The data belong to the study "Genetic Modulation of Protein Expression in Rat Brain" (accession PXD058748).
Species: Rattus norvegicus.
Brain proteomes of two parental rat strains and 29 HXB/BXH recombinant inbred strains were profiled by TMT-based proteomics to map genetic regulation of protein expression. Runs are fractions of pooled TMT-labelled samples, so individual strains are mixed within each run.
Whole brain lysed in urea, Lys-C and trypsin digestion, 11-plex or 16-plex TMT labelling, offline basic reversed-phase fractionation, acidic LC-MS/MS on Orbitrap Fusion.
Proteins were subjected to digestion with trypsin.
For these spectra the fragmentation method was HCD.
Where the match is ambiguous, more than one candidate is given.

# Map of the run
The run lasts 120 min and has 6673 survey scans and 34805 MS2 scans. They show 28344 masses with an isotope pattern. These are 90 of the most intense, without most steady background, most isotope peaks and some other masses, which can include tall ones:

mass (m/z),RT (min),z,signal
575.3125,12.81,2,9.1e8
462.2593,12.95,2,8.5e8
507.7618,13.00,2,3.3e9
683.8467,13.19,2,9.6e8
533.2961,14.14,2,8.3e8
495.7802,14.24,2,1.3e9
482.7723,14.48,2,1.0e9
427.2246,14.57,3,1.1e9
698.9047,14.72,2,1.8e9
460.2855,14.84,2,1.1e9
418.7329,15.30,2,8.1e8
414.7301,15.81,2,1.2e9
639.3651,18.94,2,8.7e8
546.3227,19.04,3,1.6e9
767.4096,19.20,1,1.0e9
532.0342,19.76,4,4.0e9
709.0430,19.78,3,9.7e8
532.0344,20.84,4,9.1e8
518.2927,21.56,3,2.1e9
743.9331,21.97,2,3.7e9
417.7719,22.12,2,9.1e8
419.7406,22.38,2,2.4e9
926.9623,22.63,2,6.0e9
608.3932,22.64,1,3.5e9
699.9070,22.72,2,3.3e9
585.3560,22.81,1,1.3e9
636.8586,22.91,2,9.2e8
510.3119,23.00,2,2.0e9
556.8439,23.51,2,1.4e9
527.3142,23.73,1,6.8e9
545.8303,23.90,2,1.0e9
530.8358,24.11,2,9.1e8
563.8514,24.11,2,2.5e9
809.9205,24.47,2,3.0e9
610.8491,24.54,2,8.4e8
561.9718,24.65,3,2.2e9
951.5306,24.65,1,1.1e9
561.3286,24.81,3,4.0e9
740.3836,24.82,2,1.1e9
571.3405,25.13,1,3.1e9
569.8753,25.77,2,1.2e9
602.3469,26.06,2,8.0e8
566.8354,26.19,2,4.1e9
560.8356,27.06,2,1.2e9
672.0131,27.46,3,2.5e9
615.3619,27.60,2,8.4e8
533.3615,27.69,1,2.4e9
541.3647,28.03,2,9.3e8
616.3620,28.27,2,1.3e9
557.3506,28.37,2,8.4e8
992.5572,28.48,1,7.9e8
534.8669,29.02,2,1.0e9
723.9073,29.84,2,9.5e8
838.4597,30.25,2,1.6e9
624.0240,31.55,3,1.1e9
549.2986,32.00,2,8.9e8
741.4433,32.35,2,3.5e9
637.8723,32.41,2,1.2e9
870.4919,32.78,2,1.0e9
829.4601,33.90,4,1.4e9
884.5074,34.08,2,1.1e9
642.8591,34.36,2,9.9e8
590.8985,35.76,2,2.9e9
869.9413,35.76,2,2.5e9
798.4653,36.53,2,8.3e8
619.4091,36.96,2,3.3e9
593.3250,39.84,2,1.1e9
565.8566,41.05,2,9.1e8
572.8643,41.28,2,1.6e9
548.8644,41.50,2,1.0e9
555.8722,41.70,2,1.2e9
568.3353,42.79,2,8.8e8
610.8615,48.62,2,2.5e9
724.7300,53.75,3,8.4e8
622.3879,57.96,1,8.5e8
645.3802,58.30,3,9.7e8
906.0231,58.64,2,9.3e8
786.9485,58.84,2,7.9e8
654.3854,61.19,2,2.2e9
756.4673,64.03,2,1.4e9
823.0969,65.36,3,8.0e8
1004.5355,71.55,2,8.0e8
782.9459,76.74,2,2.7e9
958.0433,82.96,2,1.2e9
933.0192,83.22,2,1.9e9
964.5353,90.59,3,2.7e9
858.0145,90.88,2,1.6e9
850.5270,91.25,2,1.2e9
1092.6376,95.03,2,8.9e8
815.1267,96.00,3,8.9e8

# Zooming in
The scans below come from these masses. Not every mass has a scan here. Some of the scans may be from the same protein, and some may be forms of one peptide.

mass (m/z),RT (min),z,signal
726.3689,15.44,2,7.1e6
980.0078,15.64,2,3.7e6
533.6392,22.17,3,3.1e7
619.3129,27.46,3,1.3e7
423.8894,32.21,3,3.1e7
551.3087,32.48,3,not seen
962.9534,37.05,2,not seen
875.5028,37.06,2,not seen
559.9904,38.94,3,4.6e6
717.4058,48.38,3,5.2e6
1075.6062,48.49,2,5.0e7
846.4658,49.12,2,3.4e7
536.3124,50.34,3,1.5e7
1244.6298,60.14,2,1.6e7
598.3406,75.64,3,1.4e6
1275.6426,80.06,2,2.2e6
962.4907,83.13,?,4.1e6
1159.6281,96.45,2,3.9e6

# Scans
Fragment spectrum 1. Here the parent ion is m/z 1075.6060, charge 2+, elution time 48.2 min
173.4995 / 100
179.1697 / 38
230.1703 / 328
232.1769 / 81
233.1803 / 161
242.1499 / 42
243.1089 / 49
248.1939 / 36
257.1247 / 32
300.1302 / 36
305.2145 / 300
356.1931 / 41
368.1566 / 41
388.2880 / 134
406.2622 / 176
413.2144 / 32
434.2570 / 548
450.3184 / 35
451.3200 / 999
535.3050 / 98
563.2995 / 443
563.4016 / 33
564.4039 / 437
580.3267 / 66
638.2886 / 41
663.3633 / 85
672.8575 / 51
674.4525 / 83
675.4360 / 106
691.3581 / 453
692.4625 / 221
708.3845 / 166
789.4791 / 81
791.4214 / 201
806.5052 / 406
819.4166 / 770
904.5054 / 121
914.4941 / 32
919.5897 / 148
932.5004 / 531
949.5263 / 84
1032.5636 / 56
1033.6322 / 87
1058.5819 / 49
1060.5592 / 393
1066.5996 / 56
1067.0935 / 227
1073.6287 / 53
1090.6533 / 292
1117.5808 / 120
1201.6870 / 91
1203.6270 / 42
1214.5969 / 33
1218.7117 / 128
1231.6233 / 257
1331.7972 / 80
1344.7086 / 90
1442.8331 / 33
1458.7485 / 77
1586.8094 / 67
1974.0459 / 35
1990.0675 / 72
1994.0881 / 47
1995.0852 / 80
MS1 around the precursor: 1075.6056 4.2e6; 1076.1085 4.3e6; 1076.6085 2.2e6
Peptide: (+304.21)-EEQQLQGNINQLK(+304.21), probability 99%
Labelled peaks: 242.1499 internal QL, 243.1089 internal NQ, 257.1247 internal QQ, 300.1302 internal QGN, 305.2145 tag ion, 356.1931 internal INQ, 406.2622 a1, 413.2144 internal LQGN, 434.2570 b1, 451.3200 y1, 535.3050 a2, 563.2995 b2, 564.4039 y2, 663.3633 a3, 674.4525 y3-H2O, 675.4360 y3-NH3, 691.3581 b3, 692.4625 y3, 789.4791 y4-NH3, 791.4214 a4, 806.5052 y4, 819.4166 b4, 904.5054 a5, 914.4941 b5-H2O, 919.5897 y5, 932.5004 b5, 1032.5636 a6, 1033.6322 y6, 1060.5592 b6, 1066.5996 parent-H2O²⁺, 1067.0935 parent-NH3²⁺, 1073.6287 y7-NH3, 1090.6533 y7, 1117.5808 b7, 1201.6870 y8-NH3, 1203.6270 a8, 1214.5969 b8-NH3, 1218.7117 y8, 1231.6233 b8, 1331.7972 y9, 1344.7086 b9, 1442.8331 y10-NH3, 1458.7485 b10, 1586.8094 b11

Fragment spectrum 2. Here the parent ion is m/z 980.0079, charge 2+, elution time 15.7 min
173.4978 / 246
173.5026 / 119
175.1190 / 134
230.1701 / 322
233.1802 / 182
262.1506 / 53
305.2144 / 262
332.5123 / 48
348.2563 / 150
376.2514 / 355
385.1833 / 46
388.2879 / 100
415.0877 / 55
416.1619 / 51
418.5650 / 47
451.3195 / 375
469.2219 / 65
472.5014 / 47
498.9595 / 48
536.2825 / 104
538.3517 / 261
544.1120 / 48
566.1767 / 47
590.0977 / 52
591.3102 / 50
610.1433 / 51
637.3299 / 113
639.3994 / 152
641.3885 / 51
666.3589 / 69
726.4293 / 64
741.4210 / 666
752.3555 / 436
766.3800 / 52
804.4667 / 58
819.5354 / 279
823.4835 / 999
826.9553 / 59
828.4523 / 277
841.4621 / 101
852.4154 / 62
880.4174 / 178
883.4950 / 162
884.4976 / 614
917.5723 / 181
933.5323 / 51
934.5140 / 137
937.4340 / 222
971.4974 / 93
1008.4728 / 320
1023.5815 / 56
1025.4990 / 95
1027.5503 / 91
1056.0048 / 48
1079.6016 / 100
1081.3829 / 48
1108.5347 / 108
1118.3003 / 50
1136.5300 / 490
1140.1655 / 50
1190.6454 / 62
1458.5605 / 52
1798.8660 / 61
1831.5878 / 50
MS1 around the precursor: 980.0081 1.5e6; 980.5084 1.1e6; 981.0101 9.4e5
Peptide: (+304.21)-AC(+57.02)TDQGAQPSTSK(+304.21), probability 99%
Labelled peaks: 305.2144 tag ion, 348.2563 a1, 376.2514 b1, 385.1833 internal QGAQ, 451.3195 y1, 536.2825 b2, 538.3517 y2, 637.3299 b3, 639.3994 y3, 726.4293 y4, 752.3555 b4, 823.4835 y5, 852.4154 a5, 880.4174 b5, 933.5323 y6-H2O, 934.5140 y6-NH3, 937.4340 b6, 971.4974 parent-NH3²⁺, 1008.4728 b7, 1079.6016 y8, 1108.5347 a8, 1136.5300 b8

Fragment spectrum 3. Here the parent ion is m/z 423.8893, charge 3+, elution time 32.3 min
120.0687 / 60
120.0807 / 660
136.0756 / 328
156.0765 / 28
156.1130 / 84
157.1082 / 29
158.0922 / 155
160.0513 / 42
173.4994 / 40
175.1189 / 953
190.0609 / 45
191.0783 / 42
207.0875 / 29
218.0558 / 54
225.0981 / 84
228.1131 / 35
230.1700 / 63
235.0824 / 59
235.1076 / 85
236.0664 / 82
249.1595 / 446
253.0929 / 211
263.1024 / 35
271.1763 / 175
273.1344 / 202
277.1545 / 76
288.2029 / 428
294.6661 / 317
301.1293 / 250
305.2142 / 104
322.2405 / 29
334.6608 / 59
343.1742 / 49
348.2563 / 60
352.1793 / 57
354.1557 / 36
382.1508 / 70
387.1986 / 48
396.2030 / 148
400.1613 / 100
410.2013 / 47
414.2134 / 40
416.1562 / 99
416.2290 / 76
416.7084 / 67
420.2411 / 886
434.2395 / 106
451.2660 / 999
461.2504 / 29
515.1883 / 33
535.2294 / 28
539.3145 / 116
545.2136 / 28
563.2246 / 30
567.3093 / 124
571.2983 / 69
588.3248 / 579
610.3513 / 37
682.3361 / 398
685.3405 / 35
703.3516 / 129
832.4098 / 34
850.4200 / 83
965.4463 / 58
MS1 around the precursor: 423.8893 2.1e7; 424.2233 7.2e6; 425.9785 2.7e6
Peptide: (+304.21)-DFDHYIR, probability 99%
Labelled peaks: 120.0807 immonium F, 136.0756 immonium Y, 157.1082 y1-H2O, 158.0922 y1-NH3, 175.1189 y1, 225.0981 internal DH-CO, 235.1076 internal FD-CO, 249.1595 internal YI-CO, 253.0929 internal DH, 263.1024 internal FD, 271.1763 y2-NH3, 273.1344 internal HY-CO, 277.1545 internal YI, 288.2029 y2, 294.6661 y4²⁺, 301.1293 internal HY, 305.2142 tag ion, 343.1742 y5-H2O²⁺, 352.1793 y5²⁺, 400.1613 internal FDH, 410.2013 b4²⁺, 414.2134 internal HYI, 416.1562 internal DHY, 416.7084 y6-H2O²⁺, 420.2411 b1, 434.2395 y3-NH3, 451.2660 y3, 539.3145 a2, 563.2246 internal FDHY, 567.3093 b2, 571.2983 y4-NH3, 588.3248 y4, 682.3361 b3, 685.3405 y5-H2O, 703.3516 y5, 832.4098 y6-H2O, 850.4200 y6

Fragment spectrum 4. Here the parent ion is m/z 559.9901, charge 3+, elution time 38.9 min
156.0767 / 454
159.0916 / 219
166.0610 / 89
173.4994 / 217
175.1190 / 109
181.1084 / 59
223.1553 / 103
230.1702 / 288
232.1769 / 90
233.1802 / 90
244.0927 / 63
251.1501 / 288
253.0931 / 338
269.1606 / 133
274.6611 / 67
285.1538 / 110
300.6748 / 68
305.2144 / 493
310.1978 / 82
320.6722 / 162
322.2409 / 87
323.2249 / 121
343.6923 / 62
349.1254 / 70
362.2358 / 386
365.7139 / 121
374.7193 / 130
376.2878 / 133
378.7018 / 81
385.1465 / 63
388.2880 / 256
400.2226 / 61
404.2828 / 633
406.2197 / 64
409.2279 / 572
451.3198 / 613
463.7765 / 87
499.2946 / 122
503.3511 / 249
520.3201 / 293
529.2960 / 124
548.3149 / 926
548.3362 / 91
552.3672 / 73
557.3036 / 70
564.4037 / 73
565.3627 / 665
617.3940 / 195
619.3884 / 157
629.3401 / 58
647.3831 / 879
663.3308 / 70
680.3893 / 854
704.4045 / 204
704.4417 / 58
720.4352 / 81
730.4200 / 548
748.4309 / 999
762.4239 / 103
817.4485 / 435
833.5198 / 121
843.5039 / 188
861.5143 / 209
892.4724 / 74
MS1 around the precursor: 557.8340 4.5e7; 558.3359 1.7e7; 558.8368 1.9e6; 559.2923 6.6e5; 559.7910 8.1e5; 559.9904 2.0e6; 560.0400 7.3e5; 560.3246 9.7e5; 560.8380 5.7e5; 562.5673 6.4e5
Peptide: (+304.21)-GWVTIHDNK(+304.21), probability 99%
Labelled peaks: 159.0916 immonium W, 223.1553 internal IH-CO, 251.1501 internal IH, 253.0931 internal HD, 305.2144 tag ion, 362.2358 b1, 400.2226 y4-H2O²⁺, 409.2279 y4²⁺, 451.3198 y1, 520.3201 a2, 548.3149 b2, 548.3362 y2-NH3, 557.3036 b7²⁺, 565.3627 y2, 619.3884 a3, 647.3831 b3, 680.3893 y3, 720.4352 a4, 730.4200 b4-H2O, 748.4309 b4, 817.4485 y4, 833.5198 a5, 843.5039 b5-H2O, 861.5143 b5

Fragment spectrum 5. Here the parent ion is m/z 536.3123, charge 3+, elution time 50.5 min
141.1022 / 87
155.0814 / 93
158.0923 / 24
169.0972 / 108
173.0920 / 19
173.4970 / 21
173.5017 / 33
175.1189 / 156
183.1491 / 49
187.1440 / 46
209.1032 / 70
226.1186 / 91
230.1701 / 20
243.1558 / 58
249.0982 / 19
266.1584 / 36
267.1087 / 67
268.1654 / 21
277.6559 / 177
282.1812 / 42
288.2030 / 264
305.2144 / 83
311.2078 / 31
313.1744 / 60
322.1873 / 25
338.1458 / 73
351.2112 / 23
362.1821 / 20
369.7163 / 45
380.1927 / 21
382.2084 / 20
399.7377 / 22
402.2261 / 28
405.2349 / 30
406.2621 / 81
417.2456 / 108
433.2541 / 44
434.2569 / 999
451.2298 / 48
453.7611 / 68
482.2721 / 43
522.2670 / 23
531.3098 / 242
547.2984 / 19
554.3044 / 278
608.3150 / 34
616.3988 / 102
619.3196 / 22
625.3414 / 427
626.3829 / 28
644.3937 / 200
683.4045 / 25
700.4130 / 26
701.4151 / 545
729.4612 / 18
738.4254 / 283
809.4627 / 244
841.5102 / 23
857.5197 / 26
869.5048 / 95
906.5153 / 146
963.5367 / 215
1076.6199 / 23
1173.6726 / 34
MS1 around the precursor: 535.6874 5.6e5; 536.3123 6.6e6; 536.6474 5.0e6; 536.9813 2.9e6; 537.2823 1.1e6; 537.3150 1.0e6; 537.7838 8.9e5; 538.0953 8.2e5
Peptide: (+304.21)-EPLGPALAHELR, probability 99%
Labelled peaks: 141.1022 internal PA-CO, 155.0814 internal GP, 158.0923 y1-NH3, 169.0972 internal PA, 175.1189 y1, 209.1032 internal AH, 226.1186 internal GPA, 249.0982 internal HE-H2O, 267.1087 internal HE, 268.1654 internal PLG, 277.6559 y4²⁺, 282.1812 internal PAL, 288.2030 y2, 305.2144 tag ion, 313.1744 y5²⁺, 322.1873 internal LAH, 338.1458 internal AHE, 362.1821 internal HEL-H2O, 369.7163 y6²⁺, 380.1927 internal HEL, 405.2349 y7²⁺, 406.2621 a1, 417.2456 y3, 434.2569 b1, 451.2298 internal LAHE, 453.7611 y8²⁺, 482.2721 y9²⁺, 531.3098 b2, 554.3044 y4, 608.3150 y5-NH3, 616.3988 a3, 619.3196 internal PALAHE, 625.3414 y5, 626.3829 b3-H2O, 644.3937 b3, 683.4045 b4-H2O, 701.4151 b4, 738.4254 y6, 809.4627 y7, 841.5102 a6, 869.5048 b6, 906.5153 y8, 963.5367 y9, 1076.6199 y10, 1173.6726 y11

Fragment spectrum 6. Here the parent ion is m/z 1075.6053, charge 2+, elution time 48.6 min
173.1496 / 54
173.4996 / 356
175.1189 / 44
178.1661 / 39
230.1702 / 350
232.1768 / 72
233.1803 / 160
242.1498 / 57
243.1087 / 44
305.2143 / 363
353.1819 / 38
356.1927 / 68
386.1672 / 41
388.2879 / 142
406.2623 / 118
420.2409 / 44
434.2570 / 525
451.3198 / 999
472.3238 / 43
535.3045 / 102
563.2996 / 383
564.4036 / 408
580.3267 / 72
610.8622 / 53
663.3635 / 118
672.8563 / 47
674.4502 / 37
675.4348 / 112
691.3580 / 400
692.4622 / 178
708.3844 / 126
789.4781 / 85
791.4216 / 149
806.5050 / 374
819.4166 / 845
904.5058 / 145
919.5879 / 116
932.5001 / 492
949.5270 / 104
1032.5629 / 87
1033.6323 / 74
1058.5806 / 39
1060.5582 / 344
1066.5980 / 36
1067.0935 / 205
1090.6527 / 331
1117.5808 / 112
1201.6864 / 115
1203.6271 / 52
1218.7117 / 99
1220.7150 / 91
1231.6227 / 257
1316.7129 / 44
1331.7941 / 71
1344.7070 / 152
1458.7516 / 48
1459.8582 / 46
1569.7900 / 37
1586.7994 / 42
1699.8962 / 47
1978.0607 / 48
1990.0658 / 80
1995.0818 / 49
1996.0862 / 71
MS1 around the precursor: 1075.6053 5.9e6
The same precursor as scan 1 and at about the same time. The peaks in common include that scan's y2, y3, y4, y5, y6, y7, y8 and y9.
Peptide: (+304.21)-EEQQLQGNINQLK(+304.21), probability 99%
Labelled peaks: 242.1498 internal QL, 243.1087 internal NQ, 305.2143 tag ion, 356.1927 internal INQ, 386.1672 internal EQQ, 406.2623 a1, 434.2570 b1, 451.3198 y1, 535.3045 a2, 563.2996 b2, 564.4036 y2, 663.3635 a3, 674.4502 y3-H2O, 675.4348 y3-NH3, 691.3580 b3, 692.4622 y3, 789.4781 y4-NH3, 791.4216 a4, 806.5050 y4, 819.4166 b4, 904.5058 a5, 919.5879 y5, 932.5001 b5, 1032.5629 a6, 1033.6323 y6, 1060.5582 b6, 1066.5980 parent-H2O²⁺, 1067.0935 parent-NH3²⁺, 1090.6527 y7, 1117.5808 b7, 1201.6864 y8-NH3, 1203.6271 a8, 1218.7117 y8, 1231.6227 b8, 1316.7129 a9, 1331.7941 y9, 1344.7070 b9, 1458.7516 b10, 1459.8582 y10, 1569.7900 b11-NH3, 1586.7994 b11, 1699.8962 b12

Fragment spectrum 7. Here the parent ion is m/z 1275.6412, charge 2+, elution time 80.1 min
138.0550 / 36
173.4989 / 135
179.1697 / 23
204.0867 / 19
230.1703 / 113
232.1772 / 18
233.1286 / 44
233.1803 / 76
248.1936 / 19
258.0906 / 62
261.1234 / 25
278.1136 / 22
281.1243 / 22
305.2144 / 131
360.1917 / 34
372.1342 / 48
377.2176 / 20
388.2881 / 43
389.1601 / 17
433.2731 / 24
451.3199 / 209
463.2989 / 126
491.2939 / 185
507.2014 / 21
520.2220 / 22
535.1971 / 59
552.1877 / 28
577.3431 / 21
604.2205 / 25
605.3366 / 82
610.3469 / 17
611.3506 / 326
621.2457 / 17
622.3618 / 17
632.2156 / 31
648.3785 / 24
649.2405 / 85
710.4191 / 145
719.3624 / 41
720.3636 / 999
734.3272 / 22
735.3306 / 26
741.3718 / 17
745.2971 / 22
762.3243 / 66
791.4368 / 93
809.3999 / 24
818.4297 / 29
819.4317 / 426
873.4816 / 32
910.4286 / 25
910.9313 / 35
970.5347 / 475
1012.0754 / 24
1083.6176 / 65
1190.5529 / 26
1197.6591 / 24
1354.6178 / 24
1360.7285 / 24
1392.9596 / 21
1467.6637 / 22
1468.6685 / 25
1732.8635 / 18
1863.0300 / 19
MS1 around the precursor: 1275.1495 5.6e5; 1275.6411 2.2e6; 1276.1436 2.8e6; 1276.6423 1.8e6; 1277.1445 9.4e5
Peptide: (+304.21)-WNDVPC(+57.02)NYNLPYVC(+57.02)K(+304.21), probability 99%
Labelled peaks: 233.1286 internal PY-CO, 258.0906 internal PC(+57.02), 261.1234 internal PY, 278.1136 internal NY, 305.2144 tag ion, 360.1917 internal PYV, 372.1342 internal PC(+57.02)N, 451.3199 y1, 463.2989 a1, 491.2939 b1, 520.2220 internal PYVC(+57.02), 535.1971 internal PC(+57.02)NY, 552.1877 internal C(+57.02)NYN, 577.3431 a2, 605.3366 b2, 611.3506 y2, 649.2405 internal PC(+57.02)NYN, 710.4191 y3, 720.3636 b3, 762.3243 internal PC(+57.02)NYNL, 791.4368 a4, 819.4317 b4, 873.4816 y4, 970.5347 y5, 1083.6176 y6, 1190.5529 b7, 1197.6591 y7, 1360.7285 y8, 1467.6637 b9, 1468.6685 b9 13C

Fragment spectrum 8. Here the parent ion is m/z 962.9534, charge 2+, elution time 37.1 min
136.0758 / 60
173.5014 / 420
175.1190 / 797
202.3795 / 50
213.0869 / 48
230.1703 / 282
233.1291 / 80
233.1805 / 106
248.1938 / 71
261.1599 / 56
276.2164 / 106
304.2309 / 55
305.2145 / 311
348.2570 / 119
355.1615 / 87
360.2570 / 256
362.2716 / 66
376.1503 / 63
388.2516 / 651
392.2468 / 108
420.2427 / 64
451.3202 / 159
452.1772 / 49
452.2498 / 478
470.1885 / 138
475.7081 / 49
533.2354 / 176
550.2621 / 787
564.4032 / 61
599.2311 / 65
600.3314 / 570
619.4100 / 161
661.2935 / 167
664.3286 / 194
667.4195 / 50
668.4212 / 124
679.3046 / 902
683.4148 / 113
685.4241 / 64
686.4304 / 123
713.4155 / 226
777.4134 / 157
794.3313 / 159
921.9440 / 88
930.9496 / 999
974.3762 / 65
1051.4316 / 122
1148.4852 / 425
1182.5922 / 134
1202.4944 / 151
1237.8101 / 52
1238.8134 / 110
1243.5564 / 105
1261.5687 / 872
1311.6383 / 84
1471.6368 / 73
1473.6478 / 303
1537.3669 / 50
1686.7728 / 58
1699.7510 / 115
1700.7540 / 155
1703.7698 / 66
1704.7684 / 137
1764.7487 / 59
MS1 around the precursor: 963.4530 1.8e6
Peptide: (+304.21)-M(+15.99)PDLPGAEDEPYDR, probability 99%
Labelled peaks: 136.0758 immonium Y, 175.1190 y1, 213.0869 internal PD, 305.2145 tag ion, 355.1615 internal PGAE, 376.1503 internal PYD, 452.2498 b1, 470.1885 internal PGAED, 533.2354 y4-NH3, 550.2621 y4, 599.2311 internal PGAEDE, 600.3314 b3-CH4SO, 661.2935 y5-H2O, 664.3286 b3, 679.3046 y5, 713.4155 b4-CH4SO, 777.4134 b4, 794.3313 y6, 930.9496 parent-CH4SO²⁺, 1051.4316 y9, 1148.4852 y10, 1182.5922 b9-CH4SO, 1243.5564 y11-H2O, 1261.5687 y11, 1311.6383 b10-CH4SO, 1473.6478 y13, 1686.7728 b13-CH4SO

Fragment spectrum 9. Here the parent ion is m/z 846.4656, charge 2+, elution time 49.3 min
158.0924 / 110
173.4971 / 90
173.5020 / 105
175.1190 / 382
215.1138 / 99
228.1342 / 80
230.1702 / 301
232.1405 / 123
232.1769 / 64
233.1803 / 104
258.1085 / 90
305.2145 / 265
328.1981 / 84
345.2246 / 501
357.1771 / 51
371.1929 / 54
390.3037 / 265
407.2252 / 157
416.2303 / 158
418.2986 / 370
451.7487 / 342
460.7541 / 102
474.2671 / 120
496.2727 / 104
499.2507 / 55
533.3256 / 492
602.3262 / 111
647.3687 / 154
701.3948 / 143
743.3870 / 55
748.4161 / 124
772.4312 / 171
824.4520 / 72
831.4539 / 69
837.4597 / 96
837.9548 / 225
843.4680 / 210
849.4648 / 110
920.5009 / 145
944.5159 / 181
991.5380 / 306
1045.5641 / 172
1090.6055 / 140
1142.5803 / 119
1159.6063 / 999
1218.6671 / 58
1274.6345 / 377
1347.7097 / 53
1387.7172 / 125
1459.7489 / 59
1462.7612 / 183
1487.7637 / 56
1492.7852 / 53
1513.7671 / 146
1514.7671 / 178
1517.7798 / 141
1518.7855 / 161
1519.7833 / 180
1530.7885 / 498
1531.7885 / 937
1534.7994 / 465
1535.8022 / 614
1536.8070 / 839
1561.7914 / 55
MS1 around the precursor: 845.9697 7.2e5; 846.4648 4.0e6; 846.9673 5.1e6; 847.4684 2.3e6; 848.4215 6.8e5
Peptide: (+304.21)-LDNTTAAVQELGR, probability 99%
Labelled peaks: 158.0924 y1-NH3, 175.1190 y1, 215.1138 y2-NH3, 228.1342 internal VQ, 232.1405 y2, 258.1085 internal QE, 305.2145 tag ion, 328.1981 y3-NH3, 345.2246 y3, 357.1771 internal VQE, 371.1929 internal QEL, 390.3037 a1, 418.2986 b1, 474.2671 y4, 533.3256 b2, 602.3262 y5, 647.3687 b3, 701.3948 y6, 748.4161 b4, 772.4312 y7, 831.4539 b5-H2O, 837.4597 parent-H2O²⁺, 837.9548 parent-NH3²⁺, 843.4680 y8, 849.4648 b5, 920.5009 b6, 944.5159 y9, 991.5380 b7, 1045.5641 y10, 1090.6055 b8, 1142.5803 y11-NH3, 1159.6063 y11, 1218.6671 b9, 1274.6345 y12, 1347.7097 b10

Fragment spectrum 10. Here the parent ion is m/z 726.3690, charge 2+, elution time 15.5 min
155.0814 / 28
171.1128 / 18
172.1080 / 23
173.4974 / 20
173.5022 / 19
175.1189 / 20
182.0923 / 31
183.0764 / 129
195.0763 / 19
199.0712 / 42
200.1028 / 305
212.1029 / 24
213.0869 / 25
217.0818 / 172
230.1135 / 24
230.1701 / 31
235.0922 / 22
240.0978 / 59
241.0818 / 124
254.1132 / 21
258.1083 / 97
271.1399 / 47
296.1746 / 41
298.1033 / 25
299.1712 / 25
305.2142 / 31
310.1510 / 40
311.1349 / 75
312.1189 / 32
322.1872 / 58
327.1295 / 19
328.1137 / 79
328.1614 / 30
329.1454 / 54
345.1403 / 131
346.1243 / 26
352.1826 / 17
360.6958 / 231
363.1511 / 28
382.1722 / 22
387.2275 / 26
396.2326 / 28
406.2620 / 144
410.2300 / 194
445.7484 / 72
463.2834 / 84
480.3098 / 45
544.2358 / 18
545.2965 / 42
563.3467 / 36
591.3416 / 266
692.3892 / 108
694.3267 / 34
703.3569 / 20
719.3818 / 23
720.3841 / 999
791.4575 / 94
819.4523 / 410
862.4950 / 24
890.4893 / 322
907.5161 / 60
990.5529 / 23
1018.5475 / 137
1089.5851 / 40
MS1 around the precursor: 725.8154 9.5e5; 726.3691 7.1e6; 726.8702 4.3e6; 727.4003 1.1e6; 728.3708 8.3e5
Peptide: (+304.21)-TGQEVAQAQES, probability 99%
Labelled peaks: 171.1128 internal VA, 172.1080 internal AQ-CO, 200.1028 internal AQ, 217.0818 y2-H2O, 230.1135 internal QE-CO, 235.0922 y2, 240.0978 internal QE-H2O, 258.1083 internal QE, 271.1399 internal AQA, 299.1712 internal VAQ, 305.2142 tag ion, 311.1349 internal AQE-H2O, 328.1614 internal QAQ, 329.1454 internal AQE, 345.1403 y3-H2O, 346.1243 y3-NH3, 363.1511 y3, 406.2620 b1, 463.2834 b2, 544.2358 y5-H2O, 563.3467 a3, 591.3416 b3, 692.3892 a4, 703.3569 b4-NH3, 720.3841 b4, 791.4575 a5, 819.4523 b5, 862.4950 a6, 890.4893 b6, 990.5529 a7, 1018.5475 b7, 1089.5851 b8

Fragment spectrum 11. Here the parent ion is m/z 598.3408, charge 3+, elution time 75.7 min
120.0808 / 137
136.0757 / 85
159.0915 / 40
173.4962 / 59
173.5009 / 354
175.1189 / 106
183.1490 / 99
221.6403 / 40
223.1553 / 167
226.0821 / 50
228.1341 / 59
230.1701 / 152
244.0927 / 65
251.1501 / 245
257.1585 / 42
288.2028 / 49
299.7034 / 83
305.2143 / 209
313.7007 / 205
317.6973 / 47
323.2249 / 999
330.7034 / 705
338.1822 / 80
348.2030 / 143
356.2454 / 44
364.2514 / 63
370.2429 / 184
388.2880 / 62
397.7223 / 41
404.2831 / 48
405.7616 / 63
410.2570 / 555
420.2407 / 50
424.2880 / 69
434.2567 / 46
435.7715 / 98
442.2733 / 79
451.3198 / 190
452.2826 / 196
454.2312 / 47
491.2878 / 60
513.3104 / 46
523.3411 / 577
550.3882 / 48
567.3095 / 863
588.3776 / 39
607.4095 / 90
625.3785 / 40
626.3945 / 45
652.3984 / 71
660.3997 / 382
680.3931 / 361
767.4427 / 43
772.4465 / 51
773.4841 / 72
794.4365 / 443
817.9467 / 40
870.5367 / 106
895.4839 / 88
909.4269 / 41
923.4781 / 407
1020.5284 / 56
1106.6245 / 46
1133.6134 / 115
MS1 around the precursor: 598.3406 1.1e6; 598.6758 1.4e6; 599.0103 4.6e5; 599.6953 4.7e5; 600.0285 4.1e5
Peptide: no reliable match

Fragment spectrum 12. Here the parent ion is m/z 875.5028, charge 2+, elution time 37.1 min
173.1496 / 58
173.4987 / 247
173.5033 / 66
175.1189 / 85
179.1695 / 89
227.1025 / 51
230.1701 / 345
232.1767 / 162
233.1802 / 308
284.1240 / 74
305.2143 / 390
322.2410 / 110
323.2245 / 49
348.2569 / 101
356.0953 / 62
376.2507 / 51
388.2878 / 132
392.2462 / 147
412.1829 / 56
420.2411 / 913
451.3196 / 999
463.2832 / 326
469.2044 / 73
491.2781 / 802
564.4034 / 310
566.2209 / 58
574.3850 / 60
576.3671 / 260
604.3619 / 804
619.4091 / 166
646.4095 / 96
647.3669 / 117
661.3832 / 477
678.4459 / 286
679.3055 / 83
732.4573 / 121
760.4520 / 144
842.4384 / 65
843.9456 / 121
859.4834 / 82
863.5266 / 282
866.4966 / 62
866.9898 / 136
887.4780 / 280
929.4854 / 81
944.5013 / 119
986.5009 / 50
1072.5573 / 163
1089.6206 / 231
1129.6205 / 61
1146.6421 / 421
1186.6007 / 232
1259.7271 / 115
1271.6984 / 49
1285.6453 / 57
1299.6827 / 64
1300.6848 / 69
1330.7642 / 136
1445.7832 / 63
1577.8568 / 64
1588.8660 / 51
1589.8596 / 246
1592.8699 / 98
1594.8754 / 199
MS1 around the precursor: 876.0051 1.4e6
Peptide: (+304.21)-DALGPEGQNIK(+304.21), probability 99%
Labelled peaks: 227.1025 internal PE, 284.1240 internal GPE, 305.2143 tag ion, 392.2462 a1, 412.1829 internal PEGQ, 420.2411 b1, 451.3196 y1, 463.2832 a2, 491.2781 b2, 564.4034 y2, 576.3671 a3, 604.3619 b3, 661.3832 b4, 678.4459 y3, 859.4834 a6, 863.5266 y5, 866.4966 parent-H2O²⁺, 866.9898 parent-NH3²⁺, 887.4780 b6, 944.5013 b7, 1072.5573 b8, 1089.6206 y7, 1129.6205 y8-NH3, 1146.6421 y8, 1186.6007 b9, 1259.7271 y9, 1271.6984 a10, 1299.6827 b10, 1300.6848 b10 13C, 1330.7642 y10

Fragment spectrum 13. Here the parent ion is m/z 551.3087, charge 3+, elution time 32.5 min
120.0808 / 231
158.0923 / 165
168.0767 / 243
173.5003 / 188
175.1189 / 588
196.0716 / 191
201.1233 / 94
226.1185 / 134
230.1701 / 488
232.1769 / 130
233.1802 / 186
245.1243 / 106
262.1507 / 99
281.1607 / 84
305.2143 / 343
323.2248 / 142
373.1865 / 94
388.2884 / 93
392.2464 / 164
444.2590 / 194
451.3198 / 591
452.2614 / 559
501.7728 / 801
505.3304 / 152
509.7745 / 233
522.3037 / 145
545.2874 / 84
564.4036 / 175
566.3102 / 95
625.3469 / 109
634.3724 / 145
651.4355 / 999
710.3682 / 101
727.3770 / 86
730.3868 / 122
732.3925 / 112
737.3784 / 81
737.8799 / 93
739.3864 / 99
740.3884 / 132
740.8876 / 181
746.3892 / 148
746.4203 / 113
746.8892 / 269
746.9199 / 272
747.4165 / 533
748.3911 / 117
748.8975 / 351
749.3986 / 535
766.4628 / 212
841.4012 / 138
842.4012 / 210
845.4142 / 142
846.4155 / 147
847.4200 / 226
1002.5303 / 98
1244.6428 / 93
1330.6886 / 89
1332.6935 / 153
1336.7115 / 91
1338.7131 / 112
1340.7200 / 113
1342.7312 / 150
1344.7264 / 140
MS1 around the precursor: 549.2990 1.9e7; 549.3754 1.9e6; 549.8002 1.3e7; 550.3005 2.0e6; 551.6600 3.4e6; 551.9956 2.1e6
Peptide: (+304.21)-SLEDRPQFISR, probability 99%
Labelled peaks: 120.0808 immonium F, 158.0923 y1-NH3, 175.1189 y1, 245.1243 y2-NH3, 262.1507 y2, 305.2143 tag ion, 373.1865 internal PQF, 392.2464 b1, 452.2614 y7²⁺, 505.3304 b2, 509.7745 y8²⁺, 522.3037 y4, 634.3724 b3, 730.3868 y6-NH3, 747.4165 y6, 749.3986 b4

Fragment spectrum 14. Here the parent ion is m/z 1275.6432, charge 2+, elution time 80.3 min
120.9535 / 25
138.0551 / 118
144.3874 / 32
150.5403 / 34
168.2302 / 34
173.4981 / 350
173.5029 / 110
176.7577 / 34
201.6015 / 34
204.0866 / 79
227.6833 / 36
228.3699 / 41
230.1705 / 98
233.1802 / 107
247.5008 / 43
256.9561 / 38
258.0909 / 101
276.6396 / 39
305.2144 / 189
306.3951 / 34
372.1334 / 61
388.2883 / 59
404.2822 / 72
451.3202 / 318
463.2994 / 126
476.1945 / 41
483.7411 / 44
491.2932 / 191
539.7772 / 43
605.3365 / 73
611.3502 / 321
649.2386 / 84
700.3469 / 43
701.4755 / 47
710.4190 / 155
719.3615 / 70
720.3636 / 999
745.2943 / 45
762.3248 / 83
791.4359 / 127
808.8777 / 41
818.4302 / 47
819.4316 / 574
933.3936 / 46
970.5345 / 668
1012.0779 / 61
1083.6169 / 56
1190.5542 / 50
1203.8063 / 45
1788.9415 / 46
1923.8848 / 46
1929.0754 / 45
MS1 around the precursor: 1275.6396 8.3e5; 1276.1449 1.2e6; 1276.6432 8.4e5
Same precursor as scan 7 and at about the same time. Recurring here: scan 7's b3, b4, b7, y1, y2, y3, y5 and y6.
Peptide: (+304.21)-WNDVPC(+57.02)NYNLPYVC(+57.02)K(+304.21), probability 99%
Labelled peaks: 258.0909 internal PC(+57.02), 305.2144 tag ion, 372.1334 internal PC(+57.02)N, 451.3202 y1, 463.2994 a1, 491.2932 b1, 605.3365 b2, 611.3502 y2, 649.2386 internal PC(+57.02)NYN, 710.4190 y3, 720.3636 b3, 762.3248 internal PC(+57.02)NYNL, 791.4359 a4, 819.4316 b4, 970.5345 y5, 1083.6169 y6, 1190.5542 b7

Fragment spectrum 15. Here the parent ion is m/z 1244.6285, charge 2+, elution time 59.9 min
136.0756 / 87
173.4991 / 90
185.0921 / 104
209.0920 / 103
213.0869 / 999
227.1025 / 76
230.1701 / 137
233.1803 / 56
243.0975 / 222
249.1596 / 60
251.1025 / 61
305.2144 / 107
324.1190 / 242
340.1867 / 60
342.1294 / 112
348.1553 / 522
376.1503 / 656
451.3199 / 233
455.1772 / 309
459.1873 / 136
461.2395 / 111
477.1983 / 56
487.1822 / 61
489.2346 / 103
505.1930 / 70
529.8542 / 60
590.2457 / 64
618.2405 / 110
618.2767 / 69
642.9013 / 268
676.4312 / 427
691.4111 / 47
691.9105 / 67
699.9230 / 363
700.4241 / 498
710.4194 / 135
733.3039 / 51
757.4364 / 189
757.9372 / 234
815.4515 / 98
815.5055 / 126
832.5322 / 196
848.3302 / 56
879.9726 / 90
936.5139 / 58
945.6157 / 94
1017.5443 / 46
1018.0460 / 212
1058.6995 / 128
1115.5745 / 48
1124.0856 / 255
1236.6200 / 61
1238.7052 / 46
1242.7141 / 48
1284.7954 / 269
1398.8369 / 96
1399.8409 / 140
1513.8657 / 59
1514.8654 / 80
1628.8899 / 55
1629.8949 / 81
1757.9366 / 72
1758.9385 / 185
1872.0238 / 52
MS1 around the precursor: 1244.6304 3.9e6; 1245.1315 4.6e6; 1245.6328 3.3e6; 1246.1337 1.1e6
Peptide: (+42.01)-AEPDYIEDDNPELIRPQK(+304.21), probability 99%
Labelled peaks: 136.0756 immonium Y, 243.0975 b2, 305.2144 tag ion, 324.1190 internal EPD-H2O, 340.1867 internal PEL, 342.1294 internal EPD, 376.1503 internal PDY, 451.3199 y1, 455.1772 b4, 489.2346 internal PDYI, 505.1930 internal EPDY, 590.2457 a5, 618.2405 b5, 618.2767 internal PDYIE, 676.4312 y3, 691.4111 y9-NH3²⁺, 691.9105 y9-NH3²⁺ 13C, 699.9230 y9²⁺, 700.4241 y9²⁺ 13C, 733.3039 internal PDYIED, 757.4364 y10²⁺, 757.9372 y10²⁺ 13C, 815.5055 y4-NH3, 832.5322 y4, 945.6157 y5, 1017.5443 y14²⁺, 1058.6995 y6, 1284.7954 y8, 1398.8369 y9, 1399.8409 y9 13C, 1513.8657 y10, 1514.8654 y10 13C, 1628.8899 y11, 1629.8949 y11 13C, 1757.9366 y12

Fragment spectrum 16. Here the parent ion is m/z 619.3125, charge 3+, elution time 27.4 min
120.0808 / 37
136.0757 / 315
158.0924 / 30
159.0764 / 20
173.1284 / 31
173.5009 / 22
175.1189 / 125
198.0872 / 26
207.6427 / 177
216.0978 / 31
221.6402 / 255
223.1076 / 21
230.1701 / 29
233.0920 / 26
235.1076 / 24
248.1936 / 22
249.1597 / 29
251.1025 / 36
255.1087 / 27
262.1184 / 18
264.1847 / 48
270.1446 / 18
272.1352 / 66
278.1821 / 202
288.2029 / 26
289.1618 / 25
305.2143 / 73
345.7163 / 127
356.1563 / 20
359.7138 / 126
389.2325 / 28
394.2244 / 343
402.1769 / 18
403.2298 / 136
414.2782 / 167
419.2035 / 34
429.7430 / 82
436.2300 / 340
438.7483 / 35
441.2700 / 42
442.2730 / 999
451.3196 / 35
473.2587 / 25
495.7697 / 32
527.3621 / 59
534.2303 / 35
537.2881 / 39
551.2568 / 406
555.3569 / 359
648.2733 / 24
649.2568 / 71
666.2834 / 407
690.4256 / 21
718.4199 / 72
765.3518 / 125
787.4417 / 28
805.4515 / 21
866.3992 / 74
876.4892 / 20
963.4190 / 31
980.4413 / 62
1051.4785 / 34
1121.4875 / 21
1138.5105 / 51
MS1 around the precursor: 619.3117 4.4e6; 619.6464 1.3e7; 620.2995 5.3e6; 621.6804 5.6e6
Peptide: (+304.21)-HLYSANTVDDFNR, probability 99%
Labelled peaks: 120.0808 immonium F, 136.0757 immonium Y, 158.0924 y1-NH3, 159.0764 internal SA, 175.1189 y1, 198.0872 internal NT-H2O, 216.0978 internal NT, 221.6402 b1²⁺, 223.1076 internal YS-CO, 233.0920 internal YS-H2O, 251.1025 internal YS, 262.1184 internal FN, 272.1352 y2-NH3, 278.1821 b2²⁺, 289.1618 y2, 305.2143 tag ion, 359.7138 b3²⁺, 394.2244 b4-H2O²⁺, 403.2298 b4²⁺, 414.2782 a1, 419.2035 y3-NH3, 429.7430 b5-H2O²⁺, 436.2300 y3, 438.7483 b5²⁺, 442.2730 b1, 495.7697 b6²⁺, 527.3621 a2, 534.2303 y4-NH3, 537.2881 b7-H2O²⁺, 551.2568 y4, 555.3569 b2, 648.2733 y5-H2O, 649.2568 y5-NH3, 666.2834 y5, 690.4256 a3, 718.4199 b3, 765.3518 y6, 787.4417 b4-H2O, 805.4515 b4, 866.3992 y7, 876.4892 b5, 963.4190 y8-NH3, 980.4413 y8, 1051.4785 y9, 1121.4875 y10-NH3, 1138.5105 y10

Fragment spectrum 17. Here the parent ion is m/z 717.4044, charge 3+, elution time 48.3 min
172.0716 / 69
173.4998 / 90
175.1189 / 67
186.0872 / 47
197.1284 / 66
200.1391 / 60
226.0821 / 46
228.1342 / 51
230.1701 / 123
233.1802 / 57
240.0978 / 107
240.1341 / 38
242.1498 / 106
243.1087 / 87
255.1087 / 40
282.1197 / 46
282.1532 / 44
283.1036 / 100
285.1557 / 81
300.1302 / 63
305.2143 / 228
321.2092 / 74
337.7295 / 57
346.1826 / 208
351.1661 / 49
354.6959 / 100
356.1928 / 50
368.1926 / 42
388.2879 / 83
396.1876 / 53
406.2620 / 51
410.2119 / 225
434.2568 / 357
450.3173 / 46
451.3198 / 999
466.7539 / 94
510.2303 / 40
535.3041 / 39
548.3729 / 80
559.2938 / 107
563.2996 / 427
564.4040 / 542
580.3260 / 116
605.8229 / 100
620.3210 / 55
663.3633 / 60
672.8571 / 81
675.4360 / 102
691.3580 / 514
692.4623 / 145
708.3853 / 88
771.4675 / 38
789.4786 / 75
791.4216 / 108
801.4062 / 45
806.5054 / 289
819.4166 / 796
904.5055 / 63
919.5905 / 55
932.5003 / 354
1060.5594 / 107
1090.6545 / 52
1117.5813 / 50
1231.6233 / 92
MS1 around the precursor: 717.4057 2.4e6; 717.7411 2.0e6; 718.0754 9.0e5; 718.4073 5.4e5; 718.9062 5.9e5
Same neutral mass as scan 6, in a different charge state and at about the same time. Recurring here: scan 6's b7, b8, y1, y2, y3, y4, y5 and y7.
Peptide: (+304.21)-EEQQLQGNINQLK(+304.21), probability 99%
Labelled peaks: 172.0716 internal GN, 186.0872 internal QG, 200.1391 internal NI-CO, 228.1342 internal NI, 242.1498 internal QL, 243.1087 internal NQ, 285.1557 internal GNI, 300.1302 internal QGN, 305.2143 tag ion, 356.1928 internal INQ, 406.2620 a1, 434.2568 b1, 451.3198 y1, 535.3041 a2, 563.2996 b2, 564.4040 y2, 663.3633 a3, 675.4360 y3-NH3, 691.3580 b3, 692.4623 y3, 789.4786 y4-NH3, 791.4216 a4, 801.4062 b4-H2O, 806.5054 y4, 819.4166 b4, 904.5055 a5, 919.5905 y5, 932.5003 b5, 1060.5594 b6, 1090.6545 y7, 1117.5813 b7, 1231.6233 b8

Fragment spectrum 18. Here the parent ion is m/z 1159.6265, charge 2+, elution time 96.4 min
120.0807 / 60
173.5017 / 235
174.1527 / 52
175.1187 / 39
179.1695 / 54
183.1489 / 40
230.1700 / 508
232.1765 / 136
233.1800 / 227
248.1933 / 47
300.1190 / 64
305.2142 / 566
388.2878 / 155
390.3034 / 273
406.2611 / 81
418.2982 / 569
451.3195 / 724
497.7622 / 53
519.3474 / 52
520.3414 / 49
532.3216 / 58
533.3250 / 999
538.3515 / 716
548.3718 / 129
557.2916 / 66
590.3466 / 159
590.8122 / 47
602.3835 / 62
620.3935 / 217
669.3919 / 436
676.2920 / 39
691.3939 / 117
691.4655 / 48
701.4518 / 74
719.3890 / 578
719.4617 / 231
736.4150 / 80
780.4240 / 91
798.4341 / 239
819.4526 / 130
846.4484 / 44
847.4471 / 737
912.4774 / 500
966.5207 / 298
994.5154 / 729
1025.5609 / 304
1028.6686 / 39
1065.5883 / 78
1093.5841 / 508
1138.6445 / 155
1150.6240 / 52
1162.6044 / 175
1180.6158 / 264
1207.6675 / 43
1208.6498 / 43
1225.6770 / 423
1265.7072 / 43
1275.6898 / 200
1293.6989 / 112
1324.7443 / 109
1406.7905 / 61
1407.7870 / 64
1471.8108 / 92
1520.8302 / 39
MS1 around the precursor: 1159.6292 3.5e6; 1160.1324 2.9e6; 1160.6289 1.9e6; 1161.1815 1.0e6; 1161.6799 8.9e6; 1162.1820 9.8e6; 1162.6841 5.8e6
Peptide: (+304.21)-LDGEQFVSLLNEMSK(+304.21), probability 99%
Labelled peaks: 120.0807 immonium F, 305.2142 tag ion, 390.3034 a1, 418.2982 b1, 451.3195 y1, 520.3414 y2-H2O, 533.3250 b2, 538.3515 y2, 590.3466 b3, 669.3919 y3, 691.3939 a4, 719.3890 b4, 736.4150 y10²⁺, 780.4240 y4-H2O, 798.4341 y4, 819.4526 a5, 847.4471 b5, 912.4774 y5, 966.5207 a6, 994.5154 b6, 1025.5609 y6, 1065.5883 a7, 1093.5841 b7, 1138.6445 y7, 1150.6240 parent-H2O²⁺, 1162.6044 b8-H2O, 1180.6158 b8, 1207.6675 y8-H2O, 1208.6498 y8-NH3, 1225.6770 y8, 1265.7072 a9, 1275.6898 b9-H2O, 1293.6989 b9, 1324.7443 y9, 1406.7905 b10, 1407.7870 b10 13C, 1471.8108 y10, 1520.8302 b11

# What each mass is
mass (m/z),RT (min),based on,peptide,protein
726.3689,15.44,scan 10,(+304.21)-TGQEVAQAQES,Fam107b
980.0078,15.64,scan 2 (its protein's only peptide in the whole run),(+304.21)-AC(+57.02)TDQGAQPSTSK(+304.21),Xk (rests on one peptide)
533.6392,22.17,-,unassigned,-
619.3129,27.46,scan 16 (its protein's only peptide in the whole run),(+304.21)-HLYSANTVDDFNR,Dpp6 (rests on one peptide)
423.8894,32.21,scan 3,(+304.21)-DFDHYIR,Kyat1
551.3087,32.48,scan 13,(+304.21)-SLEDRPQFISR,Myo9a
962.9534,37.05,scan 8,(+304.21)-M(+15.99)PDLPGAEDEPYDR,Kyat1
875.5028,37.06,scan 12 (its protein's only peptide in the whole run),(+304.21)-DALGPEGQNIK(+304.21),Pklr (rests on one peptide)
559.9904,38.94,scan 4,(+304.21)-GWVTIHDNK(+304.21),Abca8a
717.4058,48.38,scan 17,(+304.21)-EEQQLQGNINQLK(+304.21),Eea1
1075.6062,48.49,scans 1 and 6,(+304.21)-EEQQLQGNINQLK(+304.21),Eea1
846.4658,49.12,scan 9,(+304.21)-LDNTTAAVQELGR,Eea1
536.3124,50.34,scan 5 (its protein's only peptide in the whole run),(+304.21)-EPLGPALAHELR,Selenbp1 (rests on one peptide)
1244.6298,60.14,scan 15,(+42.01)-AEPDYIEDDNPELIRPQK(+304.21),Fam107b
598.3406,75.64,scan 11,unassigned,-
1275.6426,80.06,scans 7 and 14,(+304.21)-WNDVPC(+57.02)NYNLPYVC(+57.02)K(+304.21),Ncan
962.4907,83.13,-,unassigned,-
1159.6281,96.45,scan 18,(+304.21)-LDGEQFVSLLNEMSK(+304.21),Abca8a

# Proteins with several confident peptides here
- Scans 1, 6, 9 and 17: 2 peptides of Early endosome antigen 1 (Eea1, A0A8I6AIN6). These scans cover residues 1100-1112 and 1467-1479 of its 1558 residues.
- Scans 3 and 8: 2 peptides of Kynurenine--oxoglutarate transaminase 1 (Kyat1, Q08415). These scans cover residues 351-364 and 392-398 of its 423 residues.
- Scans 4 and 18: 2 peptides of ATP-binding cassette, subfamily A (ABC1), member 8a (Abca8a, D3ZCF8). These scans cover residues 544-552 and 821-835 of its 1624 residues.
- Scans 10 and 15: 2 peptides of Protein FAM107B (Fam107b, Q5U4F3). These scans cover residues 2-19 and 121-131 of its 131 residues.